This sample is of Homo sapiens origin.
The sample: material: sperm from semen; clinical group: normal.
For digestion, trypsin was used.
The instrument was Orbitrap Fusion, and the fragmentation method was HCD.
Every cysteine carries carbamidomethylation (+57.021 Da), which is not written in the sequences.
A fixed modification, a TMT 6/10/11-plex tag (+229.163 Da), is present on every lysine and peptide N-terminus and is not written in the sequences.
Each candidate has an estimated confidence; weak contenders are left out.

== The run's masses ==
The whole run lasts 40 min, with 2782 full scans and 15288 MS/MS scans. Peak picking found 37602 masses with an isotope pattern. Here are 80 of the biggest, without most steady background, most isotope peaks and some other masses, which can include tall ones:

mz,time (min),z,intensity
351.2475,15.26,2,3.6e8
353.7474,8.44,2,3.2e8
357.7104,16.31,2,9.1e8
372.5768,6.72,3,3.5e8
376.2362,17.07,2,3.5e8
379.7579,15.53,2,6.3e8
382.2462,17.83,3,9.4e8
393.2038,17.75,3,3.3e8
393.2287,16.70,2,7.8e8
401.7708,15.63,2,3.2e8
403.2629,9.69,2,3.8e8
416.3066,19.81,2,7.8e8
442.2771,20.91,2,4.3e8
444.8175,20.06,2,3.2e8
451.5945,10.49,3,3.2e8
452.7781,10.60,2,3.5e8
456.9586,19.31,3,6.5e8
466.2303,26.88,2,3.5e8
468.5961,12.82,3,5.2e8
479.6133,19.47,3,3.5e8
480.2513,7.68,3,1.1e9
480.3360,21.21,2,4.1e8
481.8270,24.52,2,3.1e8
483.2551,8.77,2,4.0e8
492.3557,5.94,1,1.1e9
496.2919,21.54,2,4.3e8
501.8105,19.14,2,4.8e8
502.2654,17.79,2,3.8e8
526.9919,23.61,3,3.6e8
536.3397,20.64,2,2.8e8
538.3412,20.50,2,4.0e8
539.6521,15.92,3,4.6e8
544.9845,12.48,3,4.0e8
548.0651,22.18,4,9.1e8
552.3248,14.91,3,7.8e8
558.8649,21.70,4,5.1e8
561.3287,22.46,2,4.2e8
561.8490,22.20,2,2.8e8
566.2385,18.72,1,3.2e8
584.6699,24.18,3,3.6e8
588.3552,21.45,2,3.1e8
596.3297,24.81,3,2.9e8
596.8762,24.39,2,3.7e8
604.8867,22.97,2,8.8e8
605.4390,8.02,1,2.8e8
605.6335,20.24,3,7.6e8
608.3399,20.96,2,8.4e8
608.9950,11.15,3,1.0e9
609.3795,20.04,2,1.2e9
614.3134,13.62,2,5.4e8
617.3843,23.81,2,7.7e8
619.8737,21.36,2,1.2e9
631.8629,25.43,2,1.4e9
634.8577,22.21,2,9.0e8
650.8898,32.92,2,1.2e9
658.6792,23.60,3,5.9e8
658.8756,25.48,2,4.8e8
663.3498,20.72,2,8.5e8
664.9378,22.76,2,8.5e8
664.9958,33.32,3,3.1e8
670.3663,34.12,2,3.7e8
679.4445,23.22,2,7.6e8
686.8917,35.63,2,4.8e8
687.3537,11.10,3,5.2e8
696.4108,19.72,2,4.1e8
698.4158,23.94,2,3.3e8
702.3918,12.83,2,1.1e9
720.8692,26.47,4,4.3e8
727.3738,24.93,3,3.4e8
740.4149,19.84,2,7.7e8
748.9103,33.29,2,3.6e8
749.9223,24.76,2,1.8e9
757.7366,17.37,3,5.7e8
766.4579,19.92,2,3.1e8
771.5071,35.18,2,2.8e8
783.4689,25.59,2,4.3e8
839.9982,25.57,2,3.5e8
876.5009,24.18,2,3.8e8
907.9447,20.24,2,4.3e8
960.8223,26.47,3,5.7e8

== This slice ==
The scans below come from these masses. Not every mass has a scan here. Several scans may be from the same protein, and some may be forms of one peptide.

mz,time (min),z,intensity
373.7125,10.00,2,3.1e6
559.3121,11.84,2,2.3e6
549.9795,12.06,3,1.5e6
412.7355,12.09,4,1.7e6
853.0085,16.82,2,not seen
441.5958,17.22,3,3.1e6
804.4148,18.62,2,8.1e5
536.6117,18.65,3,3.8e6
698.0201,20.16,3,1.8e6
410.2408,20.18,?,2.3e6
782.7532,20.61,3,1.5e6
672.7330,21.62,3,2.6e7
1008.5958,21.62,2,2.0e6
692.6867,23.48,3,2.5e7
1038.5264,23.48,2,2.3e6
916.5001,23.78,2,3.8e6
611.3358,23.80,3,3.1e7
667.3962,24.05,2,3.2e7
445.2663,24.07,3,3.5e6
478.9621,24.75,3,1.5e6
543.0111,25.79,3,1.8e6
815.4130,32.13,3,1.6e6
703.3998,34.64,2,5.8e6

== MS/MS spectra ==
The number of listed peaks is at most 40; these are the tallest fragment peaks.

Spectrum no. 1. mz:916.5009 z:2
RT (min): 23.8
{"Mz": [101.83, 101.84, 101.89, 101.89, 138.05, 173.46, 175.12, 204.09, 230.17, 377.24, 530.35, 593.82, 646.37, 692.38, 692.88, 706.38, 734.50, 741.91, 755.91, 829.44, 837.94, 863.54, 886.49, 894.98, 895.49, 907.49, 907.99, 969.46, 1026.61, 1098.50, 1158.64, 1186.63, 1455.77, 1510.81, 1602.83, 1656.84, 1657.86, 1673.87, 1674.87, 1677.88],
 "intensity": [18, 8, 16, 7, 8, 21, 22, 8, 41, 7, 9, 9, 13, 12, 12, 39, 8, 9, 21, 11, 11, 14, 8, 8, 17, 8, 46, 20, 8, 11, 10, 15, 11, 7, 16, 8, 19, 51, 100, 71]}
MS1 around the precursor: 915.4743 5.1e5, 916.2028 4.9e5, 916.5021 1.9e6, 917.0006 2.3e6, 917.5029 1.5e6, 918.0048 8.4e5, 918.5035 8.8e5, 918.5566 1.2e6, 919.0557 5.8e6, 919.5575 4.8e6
Assignment: FKEYCPQVFR
Certainty: firm
Competing matches: n/a
From: Phosphatidylinositol 5-phosphate 4-kinase type-2 gamma (PIP4K2C, Q8TBX8)
Explained peaks:
- precursor-NH3++, 907.99
- intact tag, 230.17
- b7++, 706.38
- y1, 175.12
- b8++, 755.91
- y7, 969.46
- b9, 1657.86
- b5, 1186.63
- b3, 863.54
- y5, 646.37
- y8, 1098.50
- b9++, 829.44
- y9, 1455.77
- a5, 1158.64
- b5++, 593.82
- b4, 1026.61
- b2, 734.50
- precursor-H2O++, 907.49
- b8, 1510.81
- b1, 377.24

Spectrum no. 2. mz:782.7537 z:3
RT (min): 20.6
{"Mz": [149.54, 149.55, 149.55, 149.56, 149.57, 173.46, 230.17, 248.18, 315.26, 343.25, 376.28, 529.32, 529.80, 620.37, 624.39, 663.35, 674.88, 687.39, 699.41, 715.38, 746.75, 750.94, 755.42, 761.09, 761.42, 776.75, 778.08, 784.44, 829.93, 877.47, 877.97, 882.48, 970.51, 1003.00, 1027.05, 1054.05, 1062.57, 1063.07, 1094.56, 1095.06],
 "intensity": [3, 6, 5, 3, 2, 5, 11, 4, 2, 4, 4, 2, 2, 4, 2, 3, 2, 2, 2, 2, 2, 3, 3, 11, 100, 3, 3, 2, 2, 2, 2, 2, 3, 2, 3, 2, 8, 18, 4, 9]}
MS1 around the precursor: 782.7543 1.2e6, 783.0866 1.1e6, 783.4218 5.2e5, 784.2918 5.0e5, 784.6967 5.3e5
Assignment: LGEGEGSM[+15.9949]TKEEFTK
Certainty: good
Competing matches: n/a
From: Sorting nexin-6 (SNX6, Q9UNH7)
Explained peaks:
- precursor-CH4SO+++, 761.42
- intact tag, 230.17
- y6++, 620.37
- y1, 376.28
- b1, 343.25
- precursor-H2O+++, 776.75
- b3, 529.32
- b5, 715.38
- a1, 315.26
- a5, 687.39
- y3, 624.39
- y5, 882.48

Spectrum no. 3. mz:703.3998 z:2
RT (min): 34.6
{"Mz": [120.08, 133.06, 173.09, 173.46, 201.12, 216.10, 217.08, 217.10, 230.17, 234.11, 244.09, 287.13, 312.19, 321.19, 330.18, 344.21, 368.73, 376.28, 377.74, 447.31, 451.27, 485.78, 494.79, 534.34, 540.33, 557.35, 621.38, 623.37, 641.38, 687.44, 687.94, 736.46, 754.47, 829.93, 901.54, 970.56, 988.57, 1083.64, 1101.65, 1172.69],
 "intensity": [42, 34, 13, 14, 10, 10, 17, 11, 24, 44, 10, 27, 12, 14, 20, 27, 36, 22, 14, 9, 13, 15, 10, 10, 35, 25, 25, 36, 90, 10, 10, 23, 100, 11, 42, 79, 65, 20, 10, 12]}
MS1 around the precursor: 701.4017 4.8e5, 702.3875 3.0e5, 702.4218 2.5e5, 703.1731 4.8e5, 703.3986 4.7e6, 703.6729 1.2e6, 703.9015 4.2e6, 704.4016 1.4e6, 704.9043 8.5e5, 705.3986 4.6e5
Assignment: NPVTIFSLATN
Certainty: firm
Competing matches: n/a
From: Single-stranded DNA-binding protein, mitochondrial (SSBP1, Q04837)
Explained peaks:
- b5, 754.47
- b4, 641.38
- b7-H2O, 970.56
- b7, 988.57
- y2, 234.11
- b6, 901.54
- immonium F, 120.08
- b4-H2O, 623.37
- b3, 540.33
- y1, 133.06
- b1, 344.21
- y3-H2O, 287.13
- intact tag, 230.17
- b5-H2O, 736.46
- b8-H2O, 1083.64
- y2-NH3, 217.08
- int(AT), 173.09
- b9, 1172.69
- b8, 1101.65
- int(VT), 201.12
- y2-H2O, 216.10

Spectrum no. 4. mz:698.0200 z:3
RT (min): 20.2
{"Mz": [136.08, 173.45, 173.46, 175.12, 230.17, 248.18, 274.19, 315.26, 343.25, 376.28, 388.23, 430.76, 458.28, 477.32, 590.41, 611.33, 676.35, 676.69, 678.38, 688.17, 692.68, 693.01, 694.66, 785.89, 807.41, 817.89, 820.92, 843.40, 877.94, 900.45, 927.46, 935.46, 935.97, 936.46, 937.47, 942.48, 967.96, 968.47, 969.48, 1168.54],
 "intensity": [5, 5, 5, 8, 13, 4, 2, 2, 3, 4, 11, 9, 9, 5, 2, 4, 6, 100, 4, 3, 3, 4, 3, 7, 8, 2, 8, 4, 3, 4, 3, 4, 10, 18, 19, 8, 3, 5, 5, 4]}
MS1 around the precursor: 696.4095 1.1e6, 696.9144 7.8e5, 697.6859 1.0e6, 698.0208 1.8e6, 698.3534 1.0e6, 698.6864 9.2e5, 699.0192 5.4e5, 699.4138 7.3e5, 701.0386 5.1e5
Assignment: IDYGEYM[+15.9949]DKN[+0.9840]NVR
Certainty: good
Competing matches: n/a
From: Single-stranded DNA-binding protein, mitochondrial (SSBP1, Q04837)
Explained peaks:
- precursor-CH4SO+++, 676.69
- intact tag, 230.17
- y3, 388.23
- b2, 458.28
- y5++, 430.76
- b5, 807.41
- y1, 175.12
- y11-CH4SO++, 785.89
- immonium Y, 136.08
- b8-CH4SO, 1168.54
- b1, 343.25
- y11++, 817.89
- a1, 315.26
- y2, 274.19

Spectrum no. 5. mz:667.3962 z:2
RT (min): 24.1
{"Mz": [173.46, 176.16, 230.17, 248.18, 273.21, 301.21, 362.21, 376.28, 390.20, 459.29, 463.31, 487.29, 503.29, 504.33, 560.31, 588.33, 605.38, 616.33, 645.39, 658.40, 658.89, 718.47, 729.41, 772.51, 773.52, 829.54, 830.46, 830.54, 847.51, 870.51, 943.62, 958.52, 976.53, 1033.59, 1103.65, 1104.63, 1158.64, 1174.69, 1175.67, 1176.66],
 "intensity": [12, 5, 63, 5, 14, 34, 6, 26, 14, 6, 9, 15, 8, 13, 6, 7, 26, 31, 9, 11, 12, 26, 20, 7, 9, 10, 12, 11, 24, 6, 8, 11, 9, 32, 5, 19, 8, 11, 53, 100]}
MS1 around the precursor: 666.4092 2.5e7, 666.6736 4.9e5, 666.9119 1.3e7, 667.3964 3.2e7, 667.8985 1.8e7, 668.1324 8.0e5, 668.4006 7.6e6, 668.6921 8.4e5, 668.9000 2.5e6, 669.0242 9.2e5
Assignment: AWELTQK
Certainty: firm
Competing matches: n/a
From: Glycogen phosphorylase, liver form (PYGL, P06737)
Explained peaks:
- intact tag, 230.17
- b1, 301.21
- y6, 1033.59
- b3, 616.33
- y1, 376.28
- y4, 718.47
- y3, 605.38
- y5, 847.51
- b4, 729.41
- b2, 487.29
- a1, 273.21
- y2, 504.33
- precursor-H2O++ isotope, 658.89
- b5, 830.46
- b6, 958.52
- precursor-H2O++, 658.40
- a3, 588.33
- a2, 459.29

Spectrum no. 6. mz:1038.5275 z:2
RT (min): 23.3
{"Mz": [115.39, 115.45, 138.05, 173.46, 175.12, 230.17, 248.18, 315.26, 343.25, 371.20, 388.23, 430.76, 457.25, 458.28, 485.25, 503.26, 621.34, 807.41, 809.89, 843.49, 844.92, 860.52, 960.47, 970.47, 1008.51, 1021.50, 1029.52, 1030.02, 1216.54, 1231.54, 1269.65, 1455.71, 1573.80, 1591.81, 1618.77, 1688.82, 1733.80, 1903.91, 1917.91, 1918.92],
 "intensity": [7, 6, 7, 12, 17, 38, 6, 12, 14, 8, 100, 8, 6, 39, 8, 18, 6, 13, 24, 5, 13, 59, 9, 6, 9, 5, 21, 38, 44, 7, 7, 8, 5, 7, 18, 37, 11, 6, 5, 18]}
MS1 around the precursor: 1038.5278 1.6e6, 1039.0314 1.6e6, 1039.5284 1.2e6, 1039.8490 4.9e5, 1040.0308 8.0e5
Against scan 4, the neutral mass is about 16.00 Da lighter. Recurring here: scan 4's b1, b2, b5, y1 and y3. Shifted by that mass, divided by the ion's charge: scan 4's y11++ to 809.89.
Assignment: IDYGEYMDKN[+0.9840]NVR
Certainty: firm
Competing matches: n/a
From: Single-stranded DNA-binding protein, mitochondrial (SSBP1, Q04837)
Explained peaks:
- y3, 388.23
- y5, 860.52
- b8, 1216.54
- b2, 458.28
- intact tag, 230.17
- precursor-NH3++, 1030.02
- b10, 1688.82
- y11++, 809.89
- precursor-H2O++, 1029.52
- y4, 503.26
- y11, 1618.77
- y1, 175.12
- b1, 343.25
- b5, 807.41
- b10++, 844.92
- a1, 315.26
- y12, 1733.80
- y4-H2O, 485.25
- y3-NH3, 371.20
- y10, 1455.71
- y8, 1269.65
- b3, 621.34
- b6, 970.47
- y5-NH3, 843.49
- b9, 1573.80

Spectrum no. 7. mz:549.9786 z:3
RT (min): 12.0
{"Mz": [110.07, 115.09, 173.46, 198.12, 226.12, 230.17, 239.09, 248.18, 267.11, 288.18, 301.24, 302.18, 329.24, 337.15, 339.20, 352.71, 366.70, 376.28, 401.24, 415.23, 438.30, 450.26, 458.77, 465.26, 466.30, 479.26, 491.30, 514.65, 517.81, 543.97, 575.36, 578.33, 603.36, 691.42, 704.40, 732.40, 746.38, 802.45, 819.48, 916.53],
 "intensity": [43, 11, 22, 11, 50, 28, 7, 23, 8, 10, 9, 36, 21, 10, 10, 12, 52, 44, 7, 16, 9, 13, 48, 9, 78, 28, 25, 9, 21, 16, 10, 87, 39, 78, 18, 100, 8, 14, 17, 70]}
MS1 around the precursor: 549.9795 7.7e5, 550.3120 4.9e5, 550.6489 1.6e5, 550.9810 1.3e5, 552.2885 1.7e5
Assignment: VHHEPQLSDK
Certainty: firm
Competing matches: n/a
From: Calumenin (CALU, O43852)
Explained peaks:
- b4, 732.40
- y3, 578.33
- b2, 466.30
- y4, 691.42
- y6, 916.53
- b4++, 366.70
- int(PQ), 226.12
- y6++, 458.77
- y1, 376.28
- immonium H, 110.07
- b3, 603.36
- b3++, 302.18
- intact tag, 230.17
- b6++, 479.26
- y2, 491.30
- b1, 329.24
- a4, 704.40
- y5, 819.48
- b5++, 415.23
- precursor-H2O+++, 543.97
- y5-NH3, 802.45
- y6-NH3++, 450.26
- int(PQ-CO), 198.12
- int(PQL), 339.20
- a3, 575.36
- a2, 438.30
- a1, 301.24
- int(HE), 267.11
- y5-H2O++, 401.24

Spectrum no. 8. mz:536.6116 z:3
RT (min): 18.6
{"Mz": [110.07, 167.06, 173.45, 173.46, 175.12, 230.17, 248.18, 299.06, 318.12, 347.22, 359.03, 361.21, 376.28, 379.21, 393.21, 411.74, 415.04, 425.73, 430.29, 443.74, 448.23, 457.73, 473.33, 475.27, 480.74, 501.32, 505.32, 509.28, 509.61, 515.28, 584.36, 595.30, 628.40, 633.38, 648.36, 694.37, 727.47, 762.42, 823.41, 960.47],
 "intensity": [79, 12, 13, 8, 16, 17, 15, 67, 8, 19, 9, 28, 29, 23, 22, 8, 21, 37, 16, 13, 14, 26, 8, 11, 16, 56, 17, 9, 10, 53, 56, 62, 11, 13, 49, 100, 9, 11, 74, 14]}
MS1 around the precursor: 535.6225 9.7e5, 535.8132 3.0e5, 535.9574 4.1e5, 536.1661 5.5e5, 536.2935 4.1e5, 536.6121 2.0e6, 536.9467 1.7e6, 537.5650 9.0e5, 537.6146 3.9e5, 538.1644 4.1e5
Assignment: TVAM[+15.9949]HEVFLCR
Certainty: firm
Competing matches: n/a
From: Sorting nexin-6 (SNX6, Q9UNH7)
Explained peaks:
- y5, 694.37
- immonium H, 110.07
- y6, 823.41
- y4, 595.30
- b4-CH4SO, 584.36
- b3, 501.32
- precursor-CH4SO+++, 515.28
- b4, 648.36
- b6++, 457.73
- b5++, 393.21
- intact tag, 230.17
- y1, 175.12
- y7++, 480.74
- b2, 430.29
- y7, 960.47
- y3, 448.23
- y2-NH3, 318.12
- a3, 473.33

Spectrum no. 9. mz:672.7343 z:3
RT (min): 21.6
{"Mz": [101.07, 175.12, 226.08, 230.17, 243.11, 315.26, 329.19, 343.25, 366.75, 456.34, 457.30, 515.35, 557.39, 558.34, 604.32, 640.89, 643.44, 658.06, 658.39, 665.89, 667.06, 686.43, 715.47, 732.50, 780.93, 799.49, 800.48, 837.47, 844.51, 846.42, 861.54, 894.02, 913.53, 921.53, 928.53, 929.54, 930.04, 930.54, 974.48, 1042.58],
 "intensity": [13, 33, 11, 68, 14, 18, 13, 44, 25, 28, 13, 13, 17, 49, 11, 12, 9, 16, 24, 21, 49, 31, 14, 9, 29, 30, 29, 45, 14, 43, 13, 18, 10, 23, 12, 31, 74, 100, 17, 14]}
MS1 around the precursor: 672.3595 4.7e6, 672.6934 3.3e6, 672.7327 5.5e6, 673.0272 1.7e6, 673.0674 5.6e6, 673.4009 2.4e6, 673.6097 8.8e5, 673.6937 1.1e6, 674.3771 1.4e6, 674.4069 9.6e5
Assignment: LLTENQNLETVKR
Certainty: firm
Competing matches: n/a
From: Tektin-5 (TEKT5, Q96M29)
Explained peaks:
- intact tag, 230.17
- precursor-NH3+++, 667.06
- y12++, 837.47
- b1, 343.25
- y1, 175.12
- b4, 686.43
- y11++, 780.93
- b2, 456.34
- y4++, 366.75
- y9++, 665.89
- a1, 315.26
- b3, 557.39
- int(NQ), 243.11
- b7, 1042.58
- y4-NH3, 715.47
- y5-NH3, 844.51
- y2-NH3, 515.35
- y5, 861.54
- immonium Q, 101.07
- b6, 928.53
- y4, 732.50

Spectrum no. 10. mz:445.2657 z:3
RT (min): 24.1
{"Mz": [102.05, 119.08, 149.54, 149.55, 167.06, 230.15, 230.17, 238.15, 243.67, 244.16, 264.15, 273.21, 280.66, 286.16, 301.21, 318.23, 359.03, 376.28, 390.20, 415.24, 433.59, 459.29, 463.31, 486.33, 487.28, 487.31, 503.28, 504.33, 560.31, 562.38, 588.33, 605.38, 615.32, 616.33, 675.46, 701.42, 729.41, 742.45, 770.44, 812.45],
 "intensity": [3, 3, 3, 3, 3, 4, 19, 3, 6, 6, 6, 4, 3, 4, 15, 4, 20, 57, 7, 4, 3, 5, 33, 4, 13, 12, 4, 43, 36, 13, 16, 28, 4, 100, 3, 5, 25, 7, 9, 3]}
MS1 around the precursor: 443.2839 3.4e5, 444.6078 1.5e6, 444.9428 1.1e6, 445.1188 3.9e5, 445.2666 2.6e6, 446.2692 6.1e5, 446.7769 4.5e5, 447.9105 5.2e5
Same neutral mass as scan 5, at another charge and at about the same time. Recurring here: scan 5's b1, b2, b3, b4, y1, y2 and y3.
Assignment: AWELTQK
Certainty: firm
Competing matches: n/a
From: Glycogen phosphorylase, liver form (PYGL, P06737)
Explained peaks:
- b3, 616.33
- y1, 376.28
- y2, 504.33
- y3, 605.38
- b4, 729.41
- intact tag, 230.17
- a3, 588.33
- b1, 301.21
- b2, 487.28
- y2-NH3, 487.31
- y2-NH3++, 244.16
- a4, 701.42
- a2, 459.29
- a1, 273.21
- y2-H2O, 486.33
- b5-H2O, 812.45
- immonium E, 102.05

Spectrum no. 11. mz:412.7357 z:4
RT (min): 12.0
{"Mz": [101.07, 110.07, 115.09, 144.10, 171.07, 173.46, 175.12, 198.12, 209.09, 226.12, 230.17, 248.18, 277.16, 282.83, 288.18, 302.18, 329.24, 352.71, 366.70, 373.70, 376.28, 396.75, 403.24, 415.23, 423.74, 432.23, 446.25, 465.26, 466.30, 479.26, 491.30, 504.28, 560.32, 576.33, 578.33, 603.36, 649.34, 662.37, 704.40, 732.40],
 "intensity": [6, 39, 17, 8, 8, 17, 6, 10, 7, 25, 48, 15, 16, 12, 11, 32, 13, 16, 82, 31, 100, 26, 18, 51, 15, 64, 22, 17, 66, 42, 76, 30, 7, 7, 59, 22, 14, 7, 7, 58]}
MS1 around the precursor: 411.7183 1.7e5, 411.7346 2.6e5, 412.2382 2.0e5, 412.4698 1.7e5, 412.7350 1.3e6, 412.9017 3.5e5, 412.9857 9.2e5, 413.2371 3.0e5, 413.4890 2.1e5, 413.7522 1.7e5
The same neutral mass as scan 7, at another charge and at about the same time. The peaks in common include scan 7's b3++, b4, b4++, b5++, b6++, y1, y2 and y3.
Assignment: VHHEPQLSDK
Certainty: firm
Competing matches: n/a
From: Calumenin (CALU, O43852)
Explained peaks:
- y1, 376.28
- b4++, 366.70
- y2, 491.30
- b2, 466.30
- y3, 578.33
- b4, 732.40
- b5++, 415.23
- intact tag, 230.17
- b6++, 479.26
- immonium H, 110.07
- b3++, 302.18
- int(PQ), 226.12
- b3, 603.36
- b5+++, 277.16
- b1, 329.24
- int(PQ-CO), 198.12
- a4, 704.40
- y3-H2O, 560.32
- immonium Q, 101.07

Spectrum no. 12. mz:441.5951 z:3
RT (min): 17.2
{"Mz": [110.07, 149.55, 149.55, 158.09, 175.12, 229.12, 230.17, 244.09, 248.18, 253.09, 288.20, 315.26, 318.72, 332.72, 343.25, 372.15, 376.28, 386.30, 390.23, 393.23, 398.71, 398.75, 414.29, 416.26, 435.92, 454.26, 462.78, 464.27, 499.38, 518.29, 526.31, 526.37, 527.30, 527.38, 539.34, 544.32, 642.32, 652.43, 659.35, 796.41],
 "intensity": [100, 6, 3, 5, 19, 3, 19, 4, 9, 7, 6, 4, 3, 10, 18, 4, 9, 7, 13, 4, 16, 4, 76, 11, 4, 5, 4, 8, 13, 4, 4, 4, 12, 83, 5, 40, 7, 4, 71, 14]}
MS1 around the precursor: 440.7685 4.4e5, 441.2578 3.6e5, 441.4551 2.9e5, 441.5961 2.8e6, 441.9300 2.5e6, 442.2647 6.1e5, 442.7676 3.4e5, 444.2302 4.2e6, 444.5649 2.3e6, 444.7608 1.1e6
Assignment: LALHDQQLR
Certainty: firm
Competing matches: n/a
From: Vimentin-type intermediate filament-associated coiled-coil protein (VMAC, Q2NL98)
Explained peaks:
- immonium H, 110.07
- b3, 527.38
- b2, 414.29
- y5, 659.35
- y4, 544.32
- intact tag, 230.17
- y1, 175.12
- b1, 343.25
- y6++, 398.71
- y6, 796.41
- a3, 499.38
- b5++, 390.23
- y4-NH3, 527.30
- y3, 416.26
- b4++, 332.72
- a2, 386.30
- y5-NH3, 642.32
- int(HD), 253.09
- y2, 288.20
- b6++, 454.26
- y1-NH3, 158.09
- y4-H2O, 526.31
- precursor-NH3+++, 435.92
- b7++, 518.29
- a1, 315.26
- int(DQQ), 372.15
- int(DQ), 244.09

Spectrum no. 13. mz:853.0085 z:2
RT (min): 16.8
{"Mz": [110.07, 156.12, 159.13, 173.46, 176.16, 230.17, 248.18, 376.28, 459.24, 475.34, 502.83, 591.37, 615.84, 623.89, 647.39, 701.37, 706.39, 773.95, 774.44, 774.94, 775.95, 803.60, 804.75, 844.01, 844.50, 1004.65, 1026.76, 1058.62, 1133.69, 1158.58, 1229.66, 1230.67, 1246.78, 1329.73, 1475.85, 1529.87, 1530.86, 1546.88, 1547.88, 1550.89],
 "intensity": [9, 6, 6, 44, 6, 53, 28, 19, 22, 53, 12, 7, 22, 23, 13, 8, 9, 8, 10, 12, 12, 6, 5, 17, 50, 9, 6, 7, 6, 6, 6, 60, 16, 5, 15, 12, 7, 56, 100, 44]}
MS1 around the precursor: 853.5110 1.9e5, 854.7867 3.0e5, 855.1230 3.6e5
Assignment: NDLEKGDVK
Certainty: firm
Competing matches: n/a
From: Coatomer subunit beta (COPB1, P53618)
Explained peaks:
- b7, 1230.67
- intact tag, 230.17
- y2, 475.34
- precursor-NH3++, 844.50
- y7++, 623.89
- b2, 459.24
- b7++, 615.84
- y1, 376.28
- precursor-H2O++, 844.01
- y7, 1246.78
- y4, 647.39
- y5++, 502.83
- y5, 1004.65
- b4, 701.37
- b5, 1058.62
- y6, 1133.69
- b8, 1329.73

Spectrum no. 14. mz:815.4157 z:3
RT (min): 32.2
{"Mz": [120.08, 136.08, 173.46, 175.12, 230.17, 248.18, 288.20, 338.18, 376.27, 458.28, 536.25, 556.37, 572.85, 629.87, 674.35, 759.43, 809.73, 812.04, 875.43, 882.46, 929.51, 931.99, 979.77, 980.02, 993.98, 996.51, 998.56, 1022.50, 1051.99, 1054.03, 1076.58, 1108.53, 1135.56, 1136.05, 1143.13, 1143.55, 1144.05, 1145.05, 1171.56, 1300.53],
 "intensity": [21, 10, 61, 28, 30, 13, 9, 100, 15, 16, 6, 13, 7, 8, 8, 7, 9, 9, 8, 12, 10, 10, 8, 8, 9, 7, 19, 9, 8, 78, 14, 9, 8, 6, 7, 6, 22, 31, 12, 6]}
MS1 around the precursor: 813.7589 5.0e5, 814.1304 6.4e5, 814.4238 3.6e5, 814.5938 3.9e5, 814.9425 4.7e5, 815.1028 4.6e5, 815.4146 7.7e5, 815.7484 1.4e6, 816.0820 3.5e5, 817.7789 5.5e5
Assignment: LDSELKNMQDMVEDYR
Certainty: firm
Competing matches: n/a
From: Keratin, type II cytoskeletal 1 (KRT1, P04264) (or a close relative), a common contaminant
Explained peaks:
- y2, 338.18
- b14++, 1054.03
- intact tag, 230.17
- y1, 175.12
- b2, 458.28
- b11++, 882.46
- immonium Y, 136.08
- b12++, 931.99
- precursor-NH3+++, 809.73
- y14++, 993.98
- b15++, 1135.56
- b7++, 629.87
- b4, 674.35
- b13++, 996.51
- b9++, 759.43
- b6++, 572.85
- y10, 1300.53

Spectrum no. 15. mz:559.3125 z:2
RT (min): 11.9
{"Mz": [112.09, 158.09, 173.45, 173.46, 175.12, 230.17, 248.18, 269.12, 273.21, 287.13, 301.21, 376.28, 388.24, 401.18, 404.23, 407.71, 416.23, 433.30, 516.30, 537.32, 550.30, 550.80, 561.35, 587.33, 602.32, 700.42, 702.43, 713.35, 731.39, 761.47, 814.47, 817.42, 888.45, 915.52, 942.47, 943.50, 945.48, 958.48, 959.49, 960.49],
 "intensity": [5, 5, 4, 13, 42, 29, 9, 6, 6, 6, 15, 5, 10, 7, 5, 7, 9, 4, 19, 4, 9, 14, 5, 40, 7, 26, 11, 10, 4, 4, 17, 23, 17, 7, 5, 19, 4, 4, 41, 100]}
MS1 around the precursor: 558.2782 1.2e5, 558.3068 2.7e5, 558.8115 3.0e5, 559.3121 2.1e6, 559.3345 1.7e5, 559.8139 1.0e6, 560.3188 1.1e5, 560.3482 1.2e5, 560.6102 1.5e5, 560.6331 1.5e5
Assignment: ASQALNER
Certainty: firm
Competing matches: n/a
From: Syntaxin-binding protein 6 (STXBP6, Q8NFX7)
Explained peaks:
- y1, 175.12
- b4, 587.33
- intact tag, 230.17
- b5, 700.42
- y7, 817.42
- b7, 943.50
- b3, 516.30
- b6, 814.47
- b1, 301.21
- precursor-NH3++, 550.80
- b2, 388.24
- precursor-H2O++, 550.30
- a7, 915.52
- y5, 602.32
- y3-NH3, 401.18
- y2-NH3, 287.13
- a1, 273.21
- y1-NH3, 158.09
- immonium R-NH3, 112.09

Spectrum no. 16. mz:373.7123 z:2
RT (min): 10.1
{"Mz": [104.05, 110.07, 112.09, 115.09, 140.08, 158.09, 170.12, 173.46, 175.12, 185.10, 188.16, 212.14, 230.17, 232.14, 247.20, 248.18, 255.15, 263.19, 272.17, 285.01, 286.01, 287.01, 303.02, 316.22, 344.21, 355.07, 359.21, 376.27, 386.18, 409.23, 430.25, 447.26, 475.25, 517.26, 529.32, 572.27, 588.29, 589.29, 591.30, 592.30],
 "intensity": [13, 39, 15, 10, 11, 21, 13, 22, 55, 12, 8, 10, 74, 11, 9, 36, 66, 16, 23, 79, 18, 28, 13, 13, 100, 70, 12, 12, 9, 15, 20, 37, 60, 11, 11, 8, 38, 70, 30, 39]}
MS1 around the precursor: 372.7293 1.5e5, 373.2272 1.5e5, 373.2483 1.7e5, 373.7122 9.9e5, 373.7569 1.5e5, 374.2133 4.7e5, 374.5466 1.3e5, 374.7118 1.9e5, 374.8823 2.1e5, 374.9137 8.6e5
Assignment: GGGGGGR
Certainty: good
Competing matches: n/a
From: Keratin, type II cytoskeletal 1 (KRT1, P04264) (or a close relative), a common contaminant
Explained peaks:
- b2, 344.21
- intact tag, 230.17
- y1, 175.12
- y1-NH3, 158.09
- immonium R-NH3, 112.09
- a2, 316.22
- y2, 232.14
- y5-NH3, 386.18

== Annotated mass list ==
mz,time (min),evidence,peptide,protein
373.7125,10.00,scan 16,GGGGGGR,"KRT1 (or a close relative), a contaminant"
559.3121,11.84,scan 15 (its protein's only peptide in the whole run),ASQALNER,STXBP6 (rests on one peptide)
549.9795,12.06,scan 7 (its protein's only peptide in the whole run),VHHEPQLSDK,CALU (rests on one peptide)
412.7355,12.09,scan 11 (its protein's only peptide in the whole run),VHHEPQLSDK,CALU (rests on one peptide)
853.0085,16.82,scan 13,NDLEKGDVK,COPB1
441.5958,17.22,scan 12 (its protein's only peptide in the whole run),LALHDQQLR,VMAC (rests on one peptide)
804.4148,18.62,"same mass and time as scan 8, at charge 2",TVAM[+15.9949]HEVFLCR,SNX6
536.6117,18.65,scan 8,TVAM[+15.9949]HEVFLCR,SNX6
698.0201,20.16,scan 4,IDYGEYM[+15.9949]DKN[+0.9840]NVR,SSBP1
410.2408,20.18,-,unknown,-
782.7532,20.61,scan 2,LGEGEGSM[+15.9949]TKEEFTK,SNX6
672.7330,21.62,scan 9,LLTENQNLETVKR,TEKT5
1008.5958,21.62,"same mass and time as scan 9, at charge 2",LLTENQNLETVKR,TEKT5
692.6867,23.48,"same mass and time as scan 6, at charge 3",IDYGEYMDKN[+0.9840]NVR,SSBP1
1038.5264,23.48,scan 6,IDYGEYMDKN[+0.9840]NVR,SSBP1
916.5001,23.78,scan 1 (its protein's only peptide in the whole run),FKEYCPQVFR,PIP4K2C (rests on one peptide)
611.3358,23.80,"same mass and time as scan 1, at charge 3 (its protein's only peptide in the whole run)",FKEYCPQVFR,PIP4K2C (rests on one peptide)
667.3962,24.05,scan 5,AWELTQK,PYGL
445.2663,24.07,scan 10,AWELTQK,PYGL
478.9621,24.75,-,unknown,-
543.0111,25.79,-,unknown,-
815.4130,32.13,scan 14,LDSELKNMQDMVEDYR,"KRT1 (or a close relative), a contaminant"
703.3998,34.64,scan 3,NPVTIFSLATN,SSBP1

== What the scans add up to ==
- Scans 2 and 8: 2 peptides of Sorting nexin-6 (SNX6, Q9UNH7). These scans cover residues 110-124 and 140-150 of its 406 residues.
- Scans 3, 4 and 6: 2 peptides of Single-stranded DNA-binding protein, mitochondrial (SSBP1, Q04837). These scans cover residues 52-62 and 114-126 of its 148 residues.
- Scans 14 and 16: 2 peptides of Keratin, type II cytoskeletal 1 (KRT1, P04264), a common contaminant. These scans cover residues 252-267 and 543-549 of its 644 residues. 1 of the peptides could also come from a close relative.